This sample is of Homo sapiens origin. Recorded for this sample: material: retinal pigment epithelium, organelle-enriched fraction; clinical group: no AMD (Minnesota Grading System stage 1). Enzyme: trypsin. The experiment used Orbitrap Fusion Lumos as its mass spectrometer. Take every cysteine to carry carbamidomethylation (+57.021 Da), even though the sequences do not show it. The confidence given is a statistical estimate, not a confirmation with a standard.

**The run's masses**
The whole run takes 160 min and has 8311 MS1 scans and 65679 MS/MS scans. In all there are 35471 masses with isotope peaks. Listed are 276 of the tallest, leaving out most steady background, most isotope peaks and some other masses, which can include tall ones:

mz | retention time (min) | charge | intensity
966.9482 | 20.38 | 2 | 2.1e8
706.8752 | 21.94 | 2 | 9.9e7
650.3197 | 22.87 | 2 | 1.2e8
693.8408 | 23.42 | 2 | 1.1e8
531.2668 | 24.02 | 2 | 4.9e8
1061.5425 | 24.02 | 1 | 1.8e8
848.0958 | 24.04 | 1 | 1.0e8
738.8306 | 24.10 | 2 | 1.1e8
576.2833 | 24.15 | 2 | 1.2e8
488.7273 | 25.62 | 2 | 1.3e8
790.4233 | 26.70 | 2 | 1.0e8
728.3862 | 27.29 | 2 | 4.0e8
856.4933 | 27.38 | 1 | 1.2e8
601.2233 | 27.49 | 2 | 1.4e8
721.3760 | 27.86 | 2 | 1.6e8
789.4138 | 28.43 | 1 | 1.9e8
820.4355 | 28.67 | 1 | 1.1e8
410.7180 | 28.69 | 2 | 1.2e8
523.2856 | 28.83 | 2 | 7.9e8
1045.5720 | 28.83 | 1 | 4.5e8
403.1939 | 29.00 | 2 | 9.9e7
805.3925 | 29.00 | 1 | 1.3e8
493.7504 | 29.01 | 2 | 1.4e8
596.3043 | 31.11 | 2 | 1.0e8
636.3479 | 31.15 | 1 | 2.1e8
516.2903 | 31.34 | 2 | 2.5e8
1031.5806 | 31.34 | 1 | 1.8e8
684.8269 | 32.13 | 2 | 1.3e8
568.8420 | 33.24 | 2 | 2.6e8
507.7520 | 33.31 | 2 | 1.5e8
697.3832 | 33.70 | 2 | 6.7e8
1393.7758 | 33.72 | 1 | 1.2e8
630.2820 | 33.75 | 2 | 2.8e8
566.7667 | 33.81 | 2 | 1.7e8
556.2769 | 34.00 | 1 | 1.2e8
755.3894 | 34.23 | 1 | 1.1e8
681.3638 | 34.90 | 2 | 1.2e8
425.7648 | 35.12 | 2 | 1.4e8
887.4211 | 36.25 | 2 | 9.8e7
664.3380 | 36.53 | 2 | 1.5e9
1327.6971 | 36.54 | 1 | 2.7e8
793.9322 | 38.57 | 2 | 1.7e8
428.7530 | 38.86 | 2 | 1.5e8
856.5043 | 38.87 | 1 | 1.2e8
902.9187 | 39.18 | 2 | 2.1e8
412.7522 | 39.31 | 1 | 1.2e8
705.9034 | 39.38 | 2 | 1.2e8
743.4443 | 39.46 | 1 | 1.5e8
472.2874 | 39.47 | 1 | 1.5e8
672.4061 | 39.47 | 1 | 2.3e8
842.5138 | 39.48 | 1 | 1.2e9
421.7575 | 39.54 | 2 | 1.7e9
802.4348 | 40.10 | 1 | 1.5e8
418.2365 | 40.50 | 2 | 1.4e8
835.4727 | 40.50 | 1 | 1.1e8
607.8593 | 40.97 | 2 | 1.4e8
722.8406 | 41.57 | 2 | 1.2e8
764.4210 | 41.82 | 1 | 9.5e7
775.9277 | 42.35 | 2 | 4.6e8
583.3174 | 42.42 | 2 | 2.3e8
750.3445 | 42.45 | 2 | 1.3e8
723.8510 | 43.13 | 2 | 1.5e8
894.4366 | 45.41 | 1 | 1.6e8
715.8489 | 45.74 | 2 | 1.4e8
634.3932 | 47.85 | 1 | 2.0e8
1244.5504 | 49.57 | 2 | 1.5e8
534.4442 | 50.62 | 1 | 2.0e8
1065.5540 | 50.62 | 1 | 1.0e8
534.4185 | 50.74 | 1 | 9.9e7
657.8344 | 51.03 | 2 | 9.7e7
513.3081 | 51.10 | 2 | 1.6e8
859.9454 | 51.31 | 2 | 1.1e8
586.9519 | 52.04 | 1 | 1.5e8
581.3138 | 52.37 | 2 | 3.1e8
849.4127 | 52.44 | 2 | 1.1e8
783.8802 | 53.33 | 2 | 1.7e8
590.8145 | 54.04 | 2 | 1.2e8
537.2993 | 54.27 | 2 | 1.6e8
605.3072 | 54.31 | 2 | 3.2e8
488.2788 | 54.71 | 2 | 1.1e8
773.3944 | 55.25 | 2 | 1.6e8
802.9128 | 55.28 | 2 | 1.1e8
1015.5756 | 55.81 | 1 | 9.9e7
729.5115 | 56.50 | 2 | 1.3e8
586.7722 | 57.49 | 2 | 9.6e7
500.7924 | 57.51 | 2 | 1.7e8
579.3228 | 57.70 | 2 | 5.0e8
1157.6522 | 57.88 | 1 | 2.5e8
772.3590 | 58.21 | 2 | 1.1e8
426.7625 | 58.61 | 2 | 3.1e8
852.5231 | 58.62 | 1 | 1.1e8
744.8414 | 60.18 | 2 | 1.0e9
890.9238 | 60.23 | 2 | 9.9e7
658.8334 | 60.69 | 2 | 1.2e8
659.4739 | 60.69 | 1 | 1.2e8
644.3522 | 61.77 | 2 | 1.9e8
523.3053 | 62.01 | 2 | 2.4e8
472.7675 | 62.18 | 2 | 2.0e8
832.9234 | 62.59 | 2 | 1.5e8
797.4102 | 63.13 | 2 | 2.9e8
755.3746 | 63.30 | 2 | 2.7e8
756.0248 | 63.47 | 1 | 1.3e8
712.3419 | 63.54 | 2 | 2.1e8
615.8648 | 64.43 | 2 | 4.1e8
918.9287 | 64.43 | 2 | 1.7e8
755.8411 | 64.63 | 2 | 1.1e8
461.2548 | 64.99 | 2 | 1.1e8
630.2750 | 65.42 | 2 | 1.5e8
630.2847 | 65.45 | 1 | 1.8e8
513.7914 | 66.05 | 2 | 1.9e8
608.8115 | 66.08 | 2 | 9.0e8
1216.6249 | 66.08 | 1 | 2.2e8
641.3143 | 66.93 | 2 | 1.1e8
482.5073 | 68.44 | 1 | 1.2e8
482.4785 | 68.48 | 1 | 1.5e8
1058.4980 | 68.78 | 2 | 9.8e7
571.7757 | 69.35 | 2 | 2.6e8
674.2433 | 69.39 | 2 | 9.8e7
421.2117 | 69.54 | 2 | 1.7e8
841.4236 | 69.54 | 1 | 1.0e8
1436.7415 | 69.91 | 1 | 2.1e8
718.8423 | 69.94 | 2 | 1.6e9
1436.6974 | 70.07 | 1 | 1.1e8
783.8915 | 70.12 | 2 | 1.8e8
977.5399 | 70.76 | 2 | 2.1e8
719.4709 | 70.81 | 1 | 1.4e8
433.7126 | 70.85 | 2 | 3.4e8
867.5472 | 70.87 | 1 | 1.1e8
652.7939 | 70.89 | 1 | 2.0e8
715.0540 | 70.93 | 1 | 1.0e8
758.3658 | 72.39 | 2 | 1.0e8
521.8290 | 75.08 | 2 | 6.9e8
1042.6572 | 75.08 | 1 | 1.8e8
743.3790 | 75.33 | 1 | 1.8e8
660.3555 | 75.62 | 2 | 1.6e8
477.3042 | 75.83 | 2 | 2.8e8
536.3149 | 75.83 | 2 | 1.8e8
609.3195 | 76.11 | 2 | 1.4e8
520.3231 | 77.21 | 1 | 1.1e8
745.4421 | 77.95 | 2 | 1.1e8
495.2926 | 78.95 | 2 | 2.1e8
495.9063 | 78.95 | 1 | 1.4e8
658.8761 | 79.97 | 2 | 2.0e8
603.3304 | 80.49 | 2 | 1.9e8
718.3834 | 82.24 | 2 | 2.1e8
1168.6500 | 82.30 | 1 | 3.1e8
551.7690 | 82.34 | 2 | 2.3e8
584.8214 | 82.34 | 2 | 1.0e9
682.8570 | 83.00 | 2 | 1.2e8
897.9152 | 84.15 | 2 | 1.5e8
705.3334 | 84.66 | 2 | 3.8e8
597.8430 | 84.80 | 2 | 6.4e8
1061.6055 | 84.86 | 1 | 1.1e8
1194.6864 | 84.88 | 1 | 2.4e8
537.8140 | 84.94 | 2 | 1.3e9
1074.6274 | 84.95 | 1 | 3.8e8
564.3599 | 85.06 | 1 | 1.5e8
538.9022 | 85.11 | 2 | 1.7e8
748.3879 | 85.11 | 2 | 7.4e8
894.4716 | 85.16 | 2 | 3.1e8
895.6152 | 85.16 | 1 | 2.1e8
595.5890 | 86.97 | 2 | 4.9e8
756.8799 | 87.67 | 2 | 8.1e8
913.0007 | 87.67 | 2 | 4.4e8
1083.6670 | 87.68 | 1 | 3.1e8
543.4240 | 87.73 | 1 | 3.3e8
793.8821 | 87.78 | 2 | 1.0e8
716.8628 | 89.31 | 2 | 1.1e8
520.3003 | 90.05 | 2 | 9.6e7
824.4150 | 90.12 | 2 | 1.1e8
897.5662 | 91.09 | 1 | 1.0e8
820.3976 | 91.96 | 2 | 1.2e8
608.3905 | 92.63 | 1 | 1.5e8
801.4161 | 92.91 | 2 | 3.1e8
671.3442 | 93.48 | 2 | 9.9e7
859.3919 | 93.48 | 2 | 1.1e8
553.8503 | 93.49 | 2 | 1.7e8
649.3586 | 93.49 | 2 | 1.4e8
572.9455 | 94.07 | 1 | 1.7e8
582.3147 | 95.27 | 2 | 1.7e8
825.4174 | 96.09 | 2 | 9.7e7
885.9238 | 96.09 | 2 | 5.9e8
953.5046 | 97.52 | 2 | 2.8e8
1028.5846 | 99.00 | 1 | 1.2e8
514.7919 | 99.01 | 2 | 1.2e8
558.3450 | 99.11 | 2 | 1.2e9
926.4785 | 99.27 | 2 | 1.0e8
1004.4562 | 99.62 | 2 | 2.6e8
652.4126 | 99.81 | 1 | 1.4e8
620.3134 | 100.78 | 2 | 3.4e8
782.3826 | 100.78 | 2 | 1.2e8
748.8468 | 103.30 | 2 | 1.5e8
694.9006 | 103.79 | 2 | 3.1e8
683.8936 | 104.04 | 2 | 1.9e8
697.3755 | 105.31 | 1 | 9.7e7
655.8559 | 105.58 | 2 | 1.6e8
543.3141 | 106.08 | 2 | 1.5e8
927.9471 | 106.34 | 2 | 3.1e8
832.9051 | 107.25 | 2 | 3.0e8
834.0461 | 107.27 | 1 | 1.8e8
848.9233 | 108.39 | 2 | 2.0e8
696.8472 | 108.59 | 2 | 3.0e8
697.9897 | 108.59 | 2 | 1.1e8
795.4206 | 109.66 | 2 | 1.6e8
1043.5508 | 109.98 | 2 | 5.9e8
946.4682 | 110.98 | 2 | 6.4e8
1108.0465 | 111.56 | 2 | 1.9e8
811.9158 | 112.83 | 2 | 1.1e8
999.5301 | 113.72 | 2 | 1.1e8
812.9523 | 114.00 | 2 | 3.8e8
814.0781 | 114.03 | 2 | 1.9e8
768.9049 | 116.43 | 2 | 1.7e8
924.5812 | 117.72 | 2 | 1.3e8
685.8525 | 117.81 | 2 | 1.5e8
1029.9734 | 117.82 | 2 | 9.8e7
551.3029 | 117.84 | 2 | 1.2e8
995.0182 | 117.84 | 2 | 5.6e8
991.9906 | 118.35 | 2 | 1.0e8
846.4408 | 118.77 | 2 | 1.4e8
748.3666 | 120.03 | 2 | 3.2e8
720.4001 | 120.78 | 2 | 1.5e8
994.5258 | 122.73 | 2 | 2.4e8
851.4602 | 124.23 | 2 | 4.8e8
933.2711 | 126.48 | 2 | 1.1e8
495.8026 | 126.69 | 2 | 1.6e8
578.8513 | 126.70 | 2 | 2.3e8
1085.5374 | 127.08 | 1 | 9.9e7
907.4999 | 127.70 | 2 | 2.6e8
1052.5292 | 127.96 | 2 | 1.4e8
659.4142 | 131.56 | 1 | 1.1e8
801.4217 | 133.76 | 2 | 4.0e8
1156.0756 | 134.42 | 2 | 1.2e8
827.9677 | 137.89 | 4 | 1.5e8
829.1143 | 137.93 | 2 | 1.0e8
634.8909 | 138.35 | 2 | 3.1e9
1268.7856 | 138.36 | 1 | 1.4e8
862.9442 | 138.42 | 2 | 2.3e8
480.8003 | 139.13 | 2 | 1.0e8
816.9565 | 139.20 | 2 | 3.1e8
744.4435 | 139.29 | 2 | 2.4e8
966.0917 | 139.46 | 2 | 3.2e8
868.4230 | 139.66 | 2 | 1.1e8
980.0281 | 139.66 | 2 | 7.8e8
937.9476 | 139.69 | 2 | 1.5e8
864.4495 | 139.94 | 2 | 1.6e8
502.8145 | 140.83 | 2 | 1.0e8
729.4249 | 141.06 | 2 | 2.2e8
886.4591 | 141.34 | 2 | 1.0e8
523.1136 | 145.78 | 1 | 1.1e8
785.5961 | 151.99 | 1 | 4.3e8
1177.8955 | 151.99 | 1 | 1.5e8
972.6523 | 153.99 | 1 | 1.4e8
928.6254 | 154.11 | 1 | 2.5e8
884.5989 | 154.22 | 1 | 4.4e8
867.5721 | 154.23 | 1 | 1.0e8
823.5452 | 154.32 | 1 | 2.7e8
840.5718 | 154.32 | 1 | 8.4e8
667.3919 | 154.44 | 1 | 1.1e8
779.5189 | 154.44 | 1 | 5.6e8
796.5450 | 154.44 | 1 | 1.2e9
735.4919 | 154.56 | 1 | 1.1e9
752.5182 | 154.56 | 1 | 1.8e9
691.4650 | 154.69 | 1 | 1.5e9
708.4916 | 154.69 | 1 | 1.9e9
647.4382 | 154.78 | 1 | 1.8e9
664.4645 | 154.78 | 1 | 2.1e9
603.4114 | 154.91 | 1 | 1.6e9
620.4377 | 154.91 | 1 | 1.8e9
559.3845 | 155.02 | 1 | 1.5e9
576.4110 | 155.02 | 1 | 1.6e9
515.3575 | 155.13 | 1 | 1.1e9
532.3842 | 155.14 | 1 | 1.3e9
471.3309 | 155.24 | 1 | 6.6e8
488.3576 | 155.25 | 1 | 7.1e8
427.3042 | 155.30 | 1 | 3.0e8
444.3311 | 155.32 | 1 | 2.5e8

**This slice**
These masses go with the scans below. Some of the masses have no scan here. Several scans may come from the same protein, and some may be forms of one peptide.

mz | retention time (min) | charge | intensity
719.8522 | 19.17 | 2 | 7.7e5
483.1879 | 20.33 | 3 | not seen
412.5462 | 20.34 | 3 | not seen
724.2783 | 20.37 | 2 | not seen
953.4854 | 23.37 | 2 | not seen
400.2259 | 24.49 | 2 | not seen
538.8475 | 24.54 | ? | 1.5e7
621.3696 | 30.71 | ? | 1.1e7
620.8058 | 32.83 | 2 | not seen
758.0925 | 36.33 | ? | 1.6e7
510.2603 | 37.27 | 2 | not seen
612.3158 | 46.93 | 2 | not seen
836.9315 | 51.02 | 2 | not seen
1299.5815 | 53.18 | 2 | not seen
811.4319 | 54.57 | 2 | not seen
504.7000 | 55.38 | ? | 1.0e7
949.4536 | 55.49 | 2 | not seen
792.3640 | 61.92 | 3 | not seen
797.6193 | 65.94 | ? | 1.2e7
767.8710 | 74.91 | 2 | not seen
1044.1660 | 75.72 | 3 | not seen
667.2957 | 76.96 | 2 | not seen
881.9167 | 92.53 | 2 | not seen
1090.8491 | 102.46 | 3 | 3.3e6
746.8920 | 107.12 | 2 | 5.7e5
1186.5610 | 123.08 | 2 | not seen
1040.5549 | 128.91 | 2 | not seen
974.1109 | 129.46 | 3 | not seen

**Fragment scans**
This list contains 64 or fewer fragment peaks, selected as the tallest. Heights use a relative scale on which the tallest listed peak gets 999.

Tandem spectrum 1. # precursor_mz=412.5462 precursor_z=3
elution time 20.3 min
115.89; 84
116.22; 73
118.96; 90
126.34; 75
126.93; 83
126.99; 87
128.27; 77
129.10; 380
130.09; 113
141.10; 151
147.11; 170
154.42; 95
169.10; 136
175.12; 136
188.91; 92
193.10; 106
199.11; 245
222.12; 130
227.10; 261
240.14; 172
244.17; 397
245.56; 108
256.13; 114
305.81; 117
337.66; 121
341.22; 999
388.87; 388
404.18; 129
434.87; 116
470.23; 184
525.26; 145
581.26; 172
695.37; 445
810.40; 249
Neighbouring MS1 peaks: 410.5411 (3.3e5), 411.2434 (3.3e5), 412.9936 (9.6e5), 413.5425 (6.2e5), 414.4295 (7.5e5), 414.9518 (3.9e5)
Ions assigned:
- 129.10: y1-H2O
- 130.09: y1-NH3
- 141.10: a2
- 147.11: y1
- 169.10: b2
- 199.11: internal PE-CO
- 227.10: internal PE
- 244.17: y2
- 341.22: y3
- 388.87: y10³⁺
- 470.23: internal PEKD
- 695.37: y6
- 810.40: y7
ID: APEKDPEQPPK
Probability: 99%

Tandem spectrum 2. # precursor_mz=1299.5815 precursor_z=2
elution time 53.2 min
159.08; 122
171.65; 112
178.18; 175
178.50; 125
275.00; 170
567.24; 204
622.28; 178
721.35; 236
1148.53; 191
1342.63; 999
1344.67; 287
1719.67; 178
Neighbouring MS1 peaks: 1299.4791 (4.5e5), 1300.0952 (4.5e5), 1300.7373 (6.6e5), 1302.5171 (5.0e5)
Ions assigned:
- 159.08: b2
- 567.24: internal PDGPEA
- 721.35: y7
- 1148.53: y12
- 1342.63: y14
ID: SAASNTGTPDGPEAPPGPDASPDASFGK
Probability: 60%

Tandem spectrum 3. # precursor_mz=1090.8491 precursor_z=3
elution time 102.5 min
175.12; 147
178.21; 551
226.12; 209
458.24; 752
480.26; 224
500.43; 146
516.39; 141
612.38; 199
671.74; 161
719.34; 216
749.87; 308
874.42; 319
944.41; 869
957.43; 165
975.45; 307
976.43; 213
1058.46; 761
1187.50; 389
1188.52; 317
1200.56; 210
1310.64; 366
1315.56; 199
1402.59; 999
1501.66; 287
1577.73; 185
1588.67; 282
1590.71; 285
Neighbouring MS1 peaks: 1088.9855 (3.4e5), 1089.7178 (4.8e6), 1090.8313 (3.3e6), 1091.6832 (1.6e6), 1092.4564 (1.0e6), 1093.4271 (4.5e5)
Ions assigned:
- 175.12: y1
- 226.12: internal PQ
- 458.24: y4
- 944.41: y8
- 957.43: b11-H2O
- 975.45: b11
- 1058.46: y9
- 1187.50: y10
- 1200.56: b13
- 1315.56: y11
- 1402.59: y12
- 1501.66: y13
ID: GFGGAGELGQTPQVQAALSVSQENPEMEGPER
Probability: 90%

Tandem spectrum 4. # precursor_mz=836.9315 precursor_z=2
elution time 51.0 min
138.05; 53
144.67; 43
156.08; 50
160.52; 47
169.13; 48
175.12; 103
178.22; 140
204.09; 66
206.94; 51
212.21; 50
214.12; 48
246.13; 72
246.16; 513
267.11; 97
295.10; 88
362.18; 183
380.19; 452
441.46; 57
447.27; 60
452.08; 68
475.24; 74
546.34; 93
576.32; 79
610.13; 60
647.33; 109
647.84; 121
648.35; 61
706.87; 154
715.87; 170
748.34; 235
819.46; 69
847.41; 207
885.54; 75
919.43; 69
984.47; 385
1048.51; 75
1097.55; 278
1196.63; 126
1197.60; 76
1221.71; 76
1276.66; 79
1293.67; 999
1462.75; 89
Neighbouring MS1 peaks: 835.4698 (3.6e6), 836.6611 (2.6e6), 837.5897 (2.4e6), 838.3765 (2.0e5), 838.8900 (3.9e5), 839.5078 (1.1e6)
Ions assigned:
- 175.12: y1
- 246.16: y2
- 267.11: internal EH
- 362.18: b3-H2O
- 380.19: b3
- 447.27: internal HPVL
- 546.34: internal PVLHV
- 576.32: b5
- 647.84: b11-H2O²⁺
- 706.87: y12-H2O²⁺
- 715.87: y12²⁺
- 748.34: y6
- 847.41: y7
- 984.47: y8
- 1097.55: y9
- 1196.63: y10
- 1276.66: y11-NH3
- 1293.67: y11
ID: LEHPVLHVSWNDAR
Probability: 99%

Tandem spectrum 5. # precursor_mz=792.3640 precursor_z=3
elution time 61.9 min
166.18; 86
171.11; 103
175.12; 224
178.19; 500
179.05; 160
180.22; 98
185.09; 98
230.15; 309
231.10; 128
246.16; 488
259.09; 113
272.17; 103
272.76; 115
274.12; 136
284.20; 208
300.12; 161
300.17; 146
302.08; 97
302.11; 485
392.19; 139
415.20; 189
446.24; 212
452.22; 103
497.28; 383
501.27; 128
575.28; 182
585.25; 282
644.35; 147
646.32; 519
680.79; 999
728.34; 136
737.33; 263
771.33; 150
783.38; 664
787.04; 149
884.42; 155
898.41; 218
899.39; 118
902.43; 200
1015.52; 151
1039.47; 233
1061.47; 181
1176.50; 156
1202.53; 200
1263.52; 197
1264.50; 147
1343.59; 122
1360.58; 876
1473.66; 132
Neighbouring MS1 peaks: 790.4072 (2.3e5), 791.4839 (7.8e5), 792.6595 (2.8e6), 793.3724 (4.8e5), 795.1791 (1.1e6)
Ions assigned:
- 175.12: y1
- 185.09: internal PS
- 230.15: internal TK
- 231.10: a2
- 246.16: y2
- 259.09: b2
- 272.17: internal WI-CO
- 274.12: internal DW-CO
- 300.12: internal PSD
- 300.17: internal WI
- 302.11: internal DW
- 392.19: y7²⁺
- 415.20: internal DWI
- 446.24: y4
- 575.28: y5
- 585.25: b5-H2O
- 646.32: y6
- 680.79: y12²⁺
- 737.33: y13²⁺
- 771.33: b6-H2O
- 783.38: y7
- 884.42: b7-H2O
- 898.41: y8
- 902.43: b7
- 1015.52: b8
- 1061.47: y9
- 1176.50: y10
- 1263.52: y11
- 1360.58: y12
- 1473.66: y13
ID: EETKDWILPSDYDHAEAEAR
Probability: 99%

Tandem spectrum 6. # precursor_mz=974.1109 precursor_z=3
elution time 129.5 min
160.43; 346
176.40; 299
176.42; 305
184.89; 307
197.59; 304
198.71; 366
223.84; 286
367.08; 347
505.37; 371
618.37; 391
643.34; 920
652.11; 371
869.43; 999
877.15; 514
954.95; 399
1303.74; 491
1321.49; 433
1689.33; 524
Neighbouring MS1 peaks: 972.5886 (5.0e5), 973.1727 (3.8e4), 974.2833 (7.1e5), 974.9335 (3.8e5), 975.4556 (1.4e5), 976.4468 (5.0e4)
Ions assigned:
- 643.34: y7
- 869.43: y9
ID: WNSNDFIDAFASPVEAEGTPEPGAEAAK
Probability: 60%

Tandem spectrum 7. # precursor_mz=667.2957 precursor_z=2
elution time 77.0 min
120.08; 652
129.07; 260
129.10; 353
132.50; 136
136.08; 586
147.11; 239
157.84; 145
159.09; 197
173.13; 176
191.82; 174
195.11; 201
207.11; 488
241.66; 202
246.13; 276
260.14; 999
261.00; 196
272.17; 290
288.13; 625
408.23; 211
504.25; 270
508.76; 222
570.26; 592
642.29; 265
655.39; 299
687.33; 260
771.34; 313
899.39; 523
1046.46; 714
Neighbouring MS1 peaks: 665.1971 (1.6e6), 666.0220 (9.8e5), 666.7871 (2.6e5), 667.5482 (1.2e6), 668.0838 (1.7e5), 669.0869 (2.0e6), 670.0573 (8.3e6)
Ions assigned:
- 120.08: immonium F
- 129.10: y1-H2O
- 136.08: immonium Y
- 147.11: y1
- 159.09: immonium W
- 260.14: a2
- 288.13: b2
- 642.29: y5
- 771.34: y6
- 899.39: y7
- 1046.46: y8
ID: TWFQEYMNSK
Probability: 99%

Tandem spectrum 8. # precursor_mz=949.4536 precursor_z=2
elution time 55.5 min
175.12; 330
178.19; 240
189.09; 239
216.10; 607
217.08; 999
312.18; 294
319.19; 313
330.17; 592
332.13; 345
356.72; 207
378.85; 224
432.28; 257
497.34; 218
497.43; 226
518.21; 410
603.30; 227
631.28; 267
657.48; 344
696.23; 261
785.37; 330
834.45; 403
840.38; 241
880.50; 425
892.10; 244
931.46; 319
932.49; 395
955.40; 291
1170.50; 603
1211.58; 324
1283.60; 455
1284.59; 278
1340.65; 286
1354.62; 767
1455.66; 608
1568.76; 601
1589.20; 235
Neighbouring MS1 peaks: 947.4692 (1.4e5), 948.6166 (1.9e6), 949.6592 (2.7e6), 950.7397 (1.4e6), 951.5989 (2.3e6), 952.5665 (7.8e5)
Ions assigned:
- 189.09: a2
- 217.08: b2
- 330.17: b3
- 880.50: y7
- 1211.58: y10
- 1340.65: y11
- 1455.66: y12
- 1568.76: y13
ID: SEILDESEDYRDTVVK
Probability: 90%

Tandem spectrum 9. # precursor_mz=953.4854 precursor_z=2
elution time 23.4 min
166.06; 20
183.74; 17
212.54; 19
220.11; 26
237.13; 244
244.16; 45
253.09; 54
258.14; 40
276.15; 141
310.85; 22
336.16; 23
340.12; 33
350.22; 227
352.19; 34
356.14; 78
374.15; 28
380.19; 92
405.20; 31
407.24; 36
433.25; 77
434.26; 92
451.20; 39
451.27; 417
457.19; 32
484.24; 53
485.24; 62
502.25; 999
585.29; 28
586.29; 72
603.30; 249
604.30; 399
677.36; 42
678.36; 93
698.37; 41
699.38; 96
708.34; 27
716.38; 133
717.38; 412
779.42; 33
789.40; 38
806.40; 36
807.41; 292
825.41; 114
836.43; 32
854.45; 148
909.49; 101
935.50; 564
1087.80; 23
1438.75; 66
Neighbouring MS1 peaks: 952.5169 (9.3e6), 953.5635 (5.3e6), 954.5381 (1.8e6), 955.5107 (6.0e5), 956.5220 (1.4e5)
Ions assigned:
- 244.16: y2
- 253.09: b2
- 340.12: b3
- 678.36: b6
- 1438.75: y13
ID: DHSKPISNPSDNKELPK
Probability: 90%

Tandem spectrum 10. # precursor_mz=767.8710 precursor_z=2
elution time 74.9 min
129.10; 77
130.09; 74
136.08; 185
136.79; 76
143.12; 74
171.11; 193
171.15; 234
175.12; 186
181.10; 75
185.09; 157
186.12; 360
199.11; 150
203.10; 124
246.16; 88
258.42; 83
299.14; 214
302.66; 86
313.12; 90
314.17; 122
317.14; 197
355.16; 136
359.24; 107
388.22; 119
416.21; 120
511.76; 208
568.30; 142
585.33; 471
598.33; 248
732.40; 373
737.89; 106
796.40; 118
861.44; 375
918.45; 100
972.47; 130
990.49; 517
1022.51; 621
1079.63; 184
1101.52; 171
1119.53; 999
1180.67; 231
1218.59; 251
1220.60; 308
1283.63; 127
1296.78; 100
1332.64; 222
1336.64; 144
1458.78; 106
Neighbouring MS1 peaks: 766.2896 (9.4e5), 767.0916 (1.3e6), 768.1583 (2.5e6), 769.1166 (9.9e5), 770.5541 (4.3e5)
Ions assigned:
- 175.12: y1
- 185.09: b2-H2O
- 203.10: b2
- 246.16: y2
- 299.14: b3-H2O
- 314.17: internal ELA
- 317.14: b3
- 359.24: y3
- 388.22: a4
- 416.21: b4
- 568.30: y5-NH3
- 585.33: y5
- 732.40: y6
- 861.44: y7
- 972.47: y8-H2O
- 990.49: y8
- 1101.52: y9-H2O
- 1119.53: y9
- 1218.59: y10
- 1332.64: y11
ID: TTNVEEEFPELAR
Probability: 99%

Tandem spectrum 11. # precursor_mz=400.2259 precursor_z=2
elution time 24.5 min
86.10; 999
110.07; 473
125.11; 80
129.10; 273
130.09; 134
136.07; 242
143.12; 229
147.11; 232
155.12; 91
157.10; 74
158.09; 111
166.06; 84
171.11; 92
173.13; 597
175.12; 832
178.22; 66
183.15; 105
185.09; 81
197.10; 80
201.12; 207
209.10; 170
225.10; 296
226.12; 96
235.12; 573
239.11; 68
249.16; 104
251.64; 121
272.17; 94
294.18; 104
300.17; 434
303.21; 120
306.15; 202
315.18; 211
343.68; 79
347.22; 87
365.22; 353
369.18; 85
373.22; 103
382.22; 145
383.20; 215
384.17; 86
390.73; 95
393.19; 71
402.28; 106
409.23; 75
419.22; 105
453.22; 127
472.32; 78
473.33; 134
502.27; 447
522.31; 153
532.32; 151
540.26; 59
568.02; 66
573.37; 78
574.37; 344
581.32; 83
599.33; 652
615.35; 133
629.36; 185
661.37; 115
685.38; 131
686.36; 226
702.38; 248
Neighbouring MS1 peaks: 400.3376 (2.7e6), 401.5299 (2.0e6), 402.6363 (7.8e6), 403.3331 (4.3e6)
Ions assigned:
- 86.10: immonium L/I
- 110.07: immonium H
- 129.10: y1-H2O
- 130.09: y1-NH3
- 147.11: y1
- 173.13: a2
- 201.12: b2
- 251.64: y4²⁺
- 294.18: y2
- 300.17: y5²⁺
- 306.15: internal PHA
- 343.68: y6²⁺
- 365.22: y3
- 393.19: internal SPHA
- 453.22: internal PHAF
- 502.27: y4
- 599.33: y5
- 686.36: y6
ID: LSPHAFK
Probability: 99%

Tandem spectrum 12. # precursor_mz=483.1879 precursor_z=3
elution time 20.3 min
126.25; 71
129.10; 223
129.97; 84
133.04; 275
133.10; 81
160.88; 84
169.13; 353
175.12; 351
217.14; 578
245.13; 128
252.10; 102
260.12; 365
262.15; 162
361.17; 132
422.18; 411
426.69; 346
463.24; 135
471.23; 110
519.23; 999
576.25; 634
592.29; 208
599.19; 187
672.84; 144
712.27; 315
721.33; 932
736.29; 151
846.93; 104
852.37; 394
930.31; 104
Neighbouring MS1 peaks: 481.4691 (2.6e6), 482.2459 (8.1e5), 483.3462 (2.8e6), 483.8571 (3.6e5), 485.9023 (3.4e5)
Ions assigned:
- 133.04: immonium C(cam)
- 175.12: y1
- 260.12: y4²⁺
- 262.15: y2
- 422.18: y3
- 519.23: y4
- 576.25: y5
- 712.27: b6
ID: LCHEGDCGPCSR
Probability: 99%

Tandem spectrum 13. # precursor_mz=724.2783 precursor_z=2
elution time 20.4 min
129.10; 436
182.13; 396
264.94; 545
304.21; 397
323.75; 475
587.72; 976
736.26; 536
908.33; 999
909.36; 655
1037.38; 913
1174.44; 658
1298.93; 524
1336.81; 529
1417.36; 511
Ions assigned:
- 587.72: y10²⁺
- 908.33: y8
- 1037.38: y9
- 1174.44: y10
ID: LCHEGDCGPCSR
Probability: 90%

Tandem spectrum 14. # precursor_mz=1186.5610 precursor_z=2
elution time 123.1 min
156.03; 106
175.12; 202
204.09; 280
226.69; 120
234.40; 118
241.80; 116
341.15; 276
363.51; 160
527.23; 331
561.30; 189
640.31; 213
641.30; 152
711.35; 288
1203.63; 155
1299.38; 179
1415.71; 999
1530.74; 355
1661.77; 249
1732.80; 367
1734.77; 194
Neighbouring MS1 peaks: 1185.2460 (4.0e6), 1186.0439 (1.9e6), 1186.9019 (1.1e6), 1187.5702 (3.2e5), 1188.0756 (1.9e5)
Ions assigned:
- 175.12: y1
- 341.15: b4
- 527.23: b5
- 561.30: y5
- 640.31: b6
- 711.35: b7
- 1203.63: y12
- 1415.71: y14
- 1530.74: y15
- 1661.77: y16
- 1732.80: y17
ID: DPAGWLAMDPDSGQVTAVGTLDR
Probability: 90%

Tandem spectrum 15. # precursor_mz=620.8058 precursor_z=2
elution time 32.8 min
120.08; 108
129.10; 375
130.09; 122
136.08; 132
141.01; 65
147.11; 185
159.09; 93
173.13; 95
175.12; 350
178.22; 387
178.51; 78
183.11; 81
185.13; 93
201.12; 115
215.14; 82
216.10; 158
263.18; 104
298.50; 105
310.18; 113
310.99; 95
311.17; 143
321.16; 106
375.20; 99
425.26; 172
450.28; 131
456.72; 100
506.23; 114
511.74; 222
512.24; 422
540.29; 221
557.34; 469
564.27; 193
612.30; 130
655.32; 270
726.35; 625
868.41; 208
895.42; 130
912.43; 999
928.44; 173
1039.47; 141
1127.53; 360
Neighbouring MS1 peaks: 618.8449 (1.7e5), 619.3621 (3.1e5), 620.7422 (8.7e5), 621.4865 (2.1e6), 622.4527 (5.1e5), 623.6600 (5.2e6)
Ions assigned:
- 159.09: immonium W
- 173.13: a2
- 175.12: y1
- 183.11: b2-H2O
- 201.12: b2
- 216.10: internal SQ
- 311.17: b3-H2O
- 425.26: y3
- 456.72: y7²⁺
- 511.74: y8-H2O²⁺
- 512.24: y8-NH3²⁺
- 540.29: y4
- 564.27: y9²⁺
- 612.30: parent-NH3²⁺
- 655.32: y5
- 726.35: y6
- 895.42: y7-NH3
- 912.43: y7
- 1127.53: y9
ID: ISQWADDHLR
Probability: 99%

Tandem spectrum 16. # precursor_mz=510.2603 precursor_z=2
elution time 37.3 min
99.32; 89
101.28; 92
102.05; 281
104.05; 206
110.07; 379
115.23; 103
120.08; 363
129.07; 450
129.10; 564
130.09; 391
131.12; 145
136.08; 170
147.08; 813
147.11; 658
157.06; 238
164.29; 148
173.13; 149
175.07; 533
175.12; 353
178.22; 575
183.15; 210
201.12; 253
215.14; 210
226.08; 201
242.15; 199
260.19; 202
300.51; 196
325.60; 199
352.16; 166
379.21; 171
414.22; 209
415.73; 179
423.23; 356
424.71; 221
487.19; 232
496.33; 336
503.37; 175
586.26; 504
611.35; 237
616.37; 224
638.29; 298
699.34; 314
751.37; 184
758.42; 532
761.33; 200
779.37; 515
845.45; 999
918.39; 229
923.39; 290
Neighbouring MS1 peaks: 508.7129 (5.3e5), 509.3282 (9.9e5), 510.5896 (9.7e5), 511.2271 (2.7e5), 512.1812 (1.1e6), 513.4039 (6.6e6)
Ions assigned: -
ID: no reliable match

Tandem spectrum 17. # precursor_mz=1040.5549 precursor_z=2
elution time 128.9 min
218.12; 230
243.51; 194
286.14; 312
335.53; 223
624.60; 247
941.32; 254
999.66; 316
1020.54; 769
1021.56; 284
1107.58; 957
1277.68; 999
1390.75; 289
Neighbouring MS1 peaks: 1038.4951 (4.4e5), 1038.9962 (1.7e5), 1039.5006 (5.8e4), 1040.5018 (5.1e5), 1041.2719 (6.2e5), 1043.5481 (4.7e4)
Ions assigned:
- 286.14: b3
- 1020.54: y9
- 1107.58: y10
- 1277.68: y12
- 1390.75: y13
ID: DVAVYAALGLSPSQTYIVGR
Probability: 90%

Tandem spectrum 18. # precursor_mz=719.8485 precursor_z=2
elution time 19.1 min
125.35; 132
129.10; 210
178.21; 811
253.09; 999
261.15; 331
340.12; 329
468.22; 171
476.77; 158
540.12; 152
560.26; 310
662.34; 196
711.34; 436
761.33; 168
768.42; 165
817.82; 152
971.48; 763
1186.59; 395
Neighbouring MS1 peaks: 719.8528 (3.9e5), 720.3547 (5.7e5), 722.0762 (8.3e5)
Compared with scan 9, this peptide measures about 467.27 Da lighter. The peaks in common include scan 9's b2 and b3. Shifted by that mass: that scan's y13 to 971.48 (y9 here).
Ions assigned:
- 129.10: y1-H2O
- 253.09: b2
- 261.15: y2
- 340.12: b3
- 468.22: b4
- 560.26: y5
- 662.34: y12²⁺
- 711.34: parent-NH3²⁺
- 761.33: y7
- 971.48: y9
- 1186.59: y11
ID: DHSKPISNPSDNK
Probability: 99%

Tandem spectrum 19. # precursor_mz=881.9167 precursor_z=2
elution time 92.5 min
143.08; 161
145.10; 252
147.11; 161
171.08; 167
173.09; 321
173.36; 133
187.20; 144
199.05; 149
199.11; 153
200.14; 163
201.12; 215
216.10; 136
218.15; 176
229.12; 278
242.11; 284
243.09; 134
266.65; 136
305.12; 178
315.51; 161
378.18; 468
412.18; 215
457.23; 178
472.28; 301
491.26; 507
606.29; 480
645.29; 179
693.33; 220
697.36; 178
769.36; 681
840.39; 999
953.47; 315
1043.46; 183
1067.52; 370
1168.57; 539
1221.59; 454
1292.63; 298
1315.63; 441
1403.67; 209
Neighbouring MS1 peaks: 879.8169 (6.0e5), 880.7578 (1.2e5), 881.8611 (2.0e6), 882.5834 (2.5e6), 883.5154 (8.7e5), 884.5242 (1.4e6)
Ions assigned:
- 145.10: a2
- 147.11: y1
- 173.09: b2
- 200.14: y2-H2O
- 201.12: y2-NH3
- 216.10: internal TN
- 218.15: y2
- 229.12: internal DL
- 242.11: b3-H2O
- 378.18: y3
- 491.26: y4
- 606.29: y5
- 769.36: y6
- 840.39: y7
- 953.47: y8
- 1067.52: y9
- 1168.57: y10
- 1315.63: y11
ID: TASTSFTNIAYDLCAK
Probability: 99%

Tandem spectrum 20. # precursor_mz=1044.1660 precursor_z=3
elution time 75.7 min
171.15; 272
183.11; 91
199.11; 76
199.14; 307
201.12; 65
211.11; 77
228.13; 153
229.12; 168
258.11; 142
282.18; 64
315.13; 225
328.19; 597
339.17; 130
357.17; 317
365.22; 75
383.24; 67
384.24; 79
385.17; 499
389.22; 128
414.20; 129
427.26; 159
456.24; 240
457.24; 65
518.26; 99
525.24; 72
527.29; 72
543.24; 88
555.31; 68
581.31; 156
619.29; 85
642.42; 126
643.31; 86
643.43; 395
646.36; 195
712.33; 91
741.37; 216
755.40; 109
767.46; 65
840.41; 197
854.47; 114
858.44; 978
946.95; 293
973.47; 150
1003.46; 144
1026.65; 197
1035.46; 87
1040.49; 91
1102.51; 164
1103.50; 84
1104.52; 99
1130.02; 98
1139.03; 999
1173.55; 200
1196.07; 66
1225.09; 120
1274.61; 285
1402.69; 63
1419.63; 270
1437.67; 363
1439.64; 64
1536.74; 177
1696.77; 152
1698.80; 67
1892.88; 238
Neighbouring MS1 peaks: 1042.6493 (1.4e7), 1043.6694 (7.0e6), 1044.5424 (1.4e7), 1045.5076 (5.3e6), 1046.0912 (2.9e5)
Ions assigned:
- 171.15: a2
- 199.11: internal PT
- 199.14: b2
- 201.12: internal VE-CO
- 228.13: internal VQ
- 229.12: internal VE
- 258.11: internal QE
- 315.13: internal QEG
- 328.19: b3
- 385.17: internal PTGE
- 389.22: y3
- 414.20: internal VQEG
- 427.26: b4
- 518.26: y4
- 543.24: y9-NH3²⁺
- 555.31: b5
- 619.29: internal PVCVY
- 646.36: y5
- 712.33: internal PDKENQ
- 741.37: b7
- 854.47: b8
- 858.44: y7
- 946.95: y16²⁺
- 973.47: y8
- 1102.51: y9
- 1130.02: y20-H2O²⁺
- 1139.03: y20²⁺
- 1173.55: y10
- 1274.61: y11
- 1419.63: y12-H2O
- 1437.67: y12
- 1536.74: y13
- 1696.77: y14
- 1892.88: y16
ID: VVEVQEGIPTGEPVCVYTAEDPDKENQK
Probability: 99%

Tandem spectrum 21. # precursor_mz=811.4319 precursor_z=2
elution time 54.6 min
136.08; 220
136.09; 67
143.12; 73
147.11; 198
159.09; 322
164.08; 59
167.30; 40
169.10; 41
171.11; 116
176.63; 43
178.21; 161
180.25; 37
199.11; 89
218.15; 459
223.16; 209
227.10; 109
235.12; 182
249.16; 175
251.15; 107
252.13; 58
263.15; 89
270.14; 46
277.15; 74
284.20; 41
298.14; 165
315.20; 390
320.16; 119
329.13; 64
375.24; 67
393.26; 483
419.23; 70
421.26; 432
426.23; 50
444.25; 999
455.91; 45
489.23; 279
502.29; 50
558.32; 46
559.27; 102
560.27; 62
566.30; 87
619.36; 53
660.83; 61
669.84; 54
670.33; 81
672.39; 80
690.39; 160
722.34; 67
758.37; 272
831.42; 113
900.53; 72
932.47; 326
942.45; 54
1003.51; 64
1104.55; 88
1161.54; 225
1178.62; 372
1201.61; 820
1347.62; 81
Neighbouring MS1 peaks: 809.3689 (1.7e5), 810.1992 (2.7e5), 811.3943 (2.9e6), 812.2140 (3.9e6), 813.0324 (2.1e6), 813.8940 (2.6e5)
Ions assigned:
- 136.08: immonium Y
- 143.12: a2
- 147.11: y1
- 169.10: internal AP
- 171.11: b2
- 199.11: internal PT
- 218.15: y2
- 223.16: internal LH-CO
- 227.10: internal PE
- 235.12: internal HP
- 251.15: internal LH
- 252.13: internal PTA-H2O
- 270.14: internal PTA
- 284.20: b3
- 298.14: internal PEA
- 393.26: a4
- 421.26: b4
- 426.23: y4-H2O
- 444.25: y4
- 489.23: internal PLYD
- 559.27: y5
- 619.36: b6
- 660.83: y12-H2O²⁺
- 669.84: y12²⁺
- 672.39: b7-H2O
- 690.39: b7
- 900.53: b9
- 932.47: y8
- 1003.51: y9
- 1104.55: y10
- 1178.62: b11
- 1201.61: y11
ID: AVLHPTAPLYDPEAK
Probability: 99%
Likely interfering peptide: LYWSDQGTDSGVPAK (2+), giving b2 277.15, y3 315.20, y6 558.32, y9 831.42, y12 1161.54, y13 1347.62

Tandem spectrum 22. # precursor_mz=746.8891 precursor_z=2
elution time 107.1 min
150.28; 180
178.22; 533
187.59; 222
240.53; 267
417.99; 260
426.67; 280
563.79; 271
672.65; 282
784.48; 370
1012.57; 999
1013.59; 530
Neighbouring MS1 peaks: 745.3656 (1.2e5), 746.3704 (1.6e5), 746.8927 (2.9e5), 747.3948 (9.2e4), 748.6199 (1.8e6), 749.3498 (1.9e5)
Ions assigned:
- 784.48: y6
- 1012.57: y8
ID: (pyro)-QGPTNPMLFHLVR
Probability: 60%

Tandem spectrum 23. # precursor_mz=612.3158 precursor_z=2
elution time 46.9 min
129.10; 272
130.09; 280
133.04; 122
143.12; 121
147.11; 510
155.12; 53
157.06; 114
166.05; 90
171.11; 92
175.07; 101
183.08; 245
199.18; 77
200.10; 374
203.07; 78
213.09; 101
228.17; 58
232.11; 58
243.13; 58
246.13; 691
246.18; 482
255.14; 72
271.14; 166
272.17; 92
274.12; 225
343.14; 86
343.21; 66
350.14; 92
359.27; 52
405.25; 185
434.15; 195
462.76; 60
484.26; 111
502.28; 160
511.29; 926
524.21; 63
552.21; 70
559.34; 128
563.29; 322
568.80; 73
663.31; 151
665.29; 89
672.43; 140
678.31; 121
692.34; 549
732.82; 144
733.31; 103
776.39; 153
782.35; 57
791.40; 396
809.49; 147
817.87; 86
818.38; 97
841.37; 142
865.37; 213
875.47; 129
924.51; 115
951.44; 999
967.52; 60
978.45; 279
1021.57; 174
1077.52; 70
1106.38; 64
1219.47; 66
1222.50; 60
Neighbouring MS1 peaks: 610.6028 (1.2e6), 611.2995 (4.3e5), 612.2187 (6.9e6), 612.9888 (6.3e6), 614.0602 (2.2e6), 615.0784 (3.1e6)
Ions assigned:
- 129.10: y1-H2O
- 130.09: y1-NH3
- 147.11: y1
- 175.07: a2
- 203.07: b2
- 228.17: y2-H2O
- 246.18: y2
- 350.14: internal PDH
- 359.27: y3
- 405.25: y7²⁺
- 462.76: y8²⁺
- 502.28: y9-H2O²⁺
- 511.29: y9²⁺
- 524.21: a5
- 552.21: b5
- 559.34: y5
- 568.80: y10²⁺
- 663.31: internal PDHLAE
- 665.29: b6
- 672.43: y6
- 809.49: y7
- 865.37: b8
- 924.51: y8
- 978.45: b9
- 1021.57: y9
- 1077.52: b10
ID: SDPDHLAELVK
Probability: 99%
Likely interfering peptide: CLCVEGYAPR (2+), giving y2 272.17, b2 274.12, y3 343.21, b3 434.15, y5 563.29, y6 692.34, y7 791.40, y8 951.44

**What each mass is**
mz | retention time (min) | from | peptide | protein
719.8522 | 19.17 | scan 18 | DHSKPISNPSDNK | TGOLN2
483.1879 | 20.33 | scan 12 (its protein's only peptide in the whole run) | LCHEGDCGPCSR | NFX1 (rests on one peptide)
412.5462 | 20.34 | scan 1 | APEKDPEQPPK | SNX19
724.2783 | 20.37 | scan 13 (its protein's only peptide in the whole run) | LCHEGDCGPCSR | NFX1 (rests on one peptide)
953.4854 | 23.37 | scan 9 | DHSKPISNPSDNKELPK | TGOLN2
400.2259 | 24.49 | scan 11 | LSPHAFK | TGOLN2
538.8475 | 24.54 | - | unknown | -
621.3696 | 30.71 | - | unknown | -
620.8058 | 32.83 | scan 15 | ISQWADDHLR | C3orf33
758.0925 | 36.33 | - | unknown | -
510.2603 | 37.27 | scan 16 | unknown | -
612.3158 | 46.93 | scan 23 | SDPDHLAELVK | MYO6
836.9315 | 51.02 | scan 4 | LEHPVLHVSWNDAR | SUMF2
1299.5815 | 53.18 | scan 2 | SAASNTGTPDGPEAPPGPDASPDASFGK (uncertain) | PITPNM1, if the peptide is right
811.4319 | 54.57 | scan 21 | AVLHPTAPLYDPEAK | RHOT2
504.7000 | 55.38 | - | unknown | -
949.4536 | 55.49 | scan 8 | SEILDESEDYRDTVVK | CNNM3
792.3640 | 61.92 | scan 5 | EETKDWILPSDYDHAEAEAR | CALU
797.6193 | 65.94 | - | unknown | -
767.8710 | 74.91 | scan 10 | TTNVEEEFPELAR | GDPD5
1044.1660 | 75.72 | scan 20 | VVEVQEGIPTGEPVCVYTAEDPDKENQK | CDH3
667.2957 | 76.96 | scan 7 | TWFQEYMNSK | NUP93
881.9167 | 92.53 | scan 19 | TASTSFTNIAYDLCAK | HS2ST1
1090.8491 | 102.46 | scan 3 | GFGGAGELGQTPQVQAALSVSQENPEMEGPER | GOLM1
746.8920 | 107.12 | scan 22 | (pyro)-QGPTNPMLFHLVR (uncertain) | TRPM7, if the peptide is right
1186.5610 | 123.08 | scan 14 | DPAGWLAMDPDSGQVTAVGTLDR | CDH3
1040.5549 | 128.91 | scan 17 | DVAVYAALGLSPSQTYIVGR | PITPNM1
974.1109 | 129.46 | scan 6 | WNSNDFIDAFASPVEAEGTPEPGAEAAK (uncertain) | PITPNM1, if the peptide is right

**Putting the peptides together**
- Scans 9, 11 and 18: 3 peptides of Trans-Golgi network integral membrane protein 2 (TGOLN2, O43493). These scans cover residues 261-277 and 289-295 of its 437 residues.
- Scans 14 and 20: 2 peptides of Cadherin-3 (CDH3, P22223). These scans cover residues 446-473 and 481-503 of its 829 residues.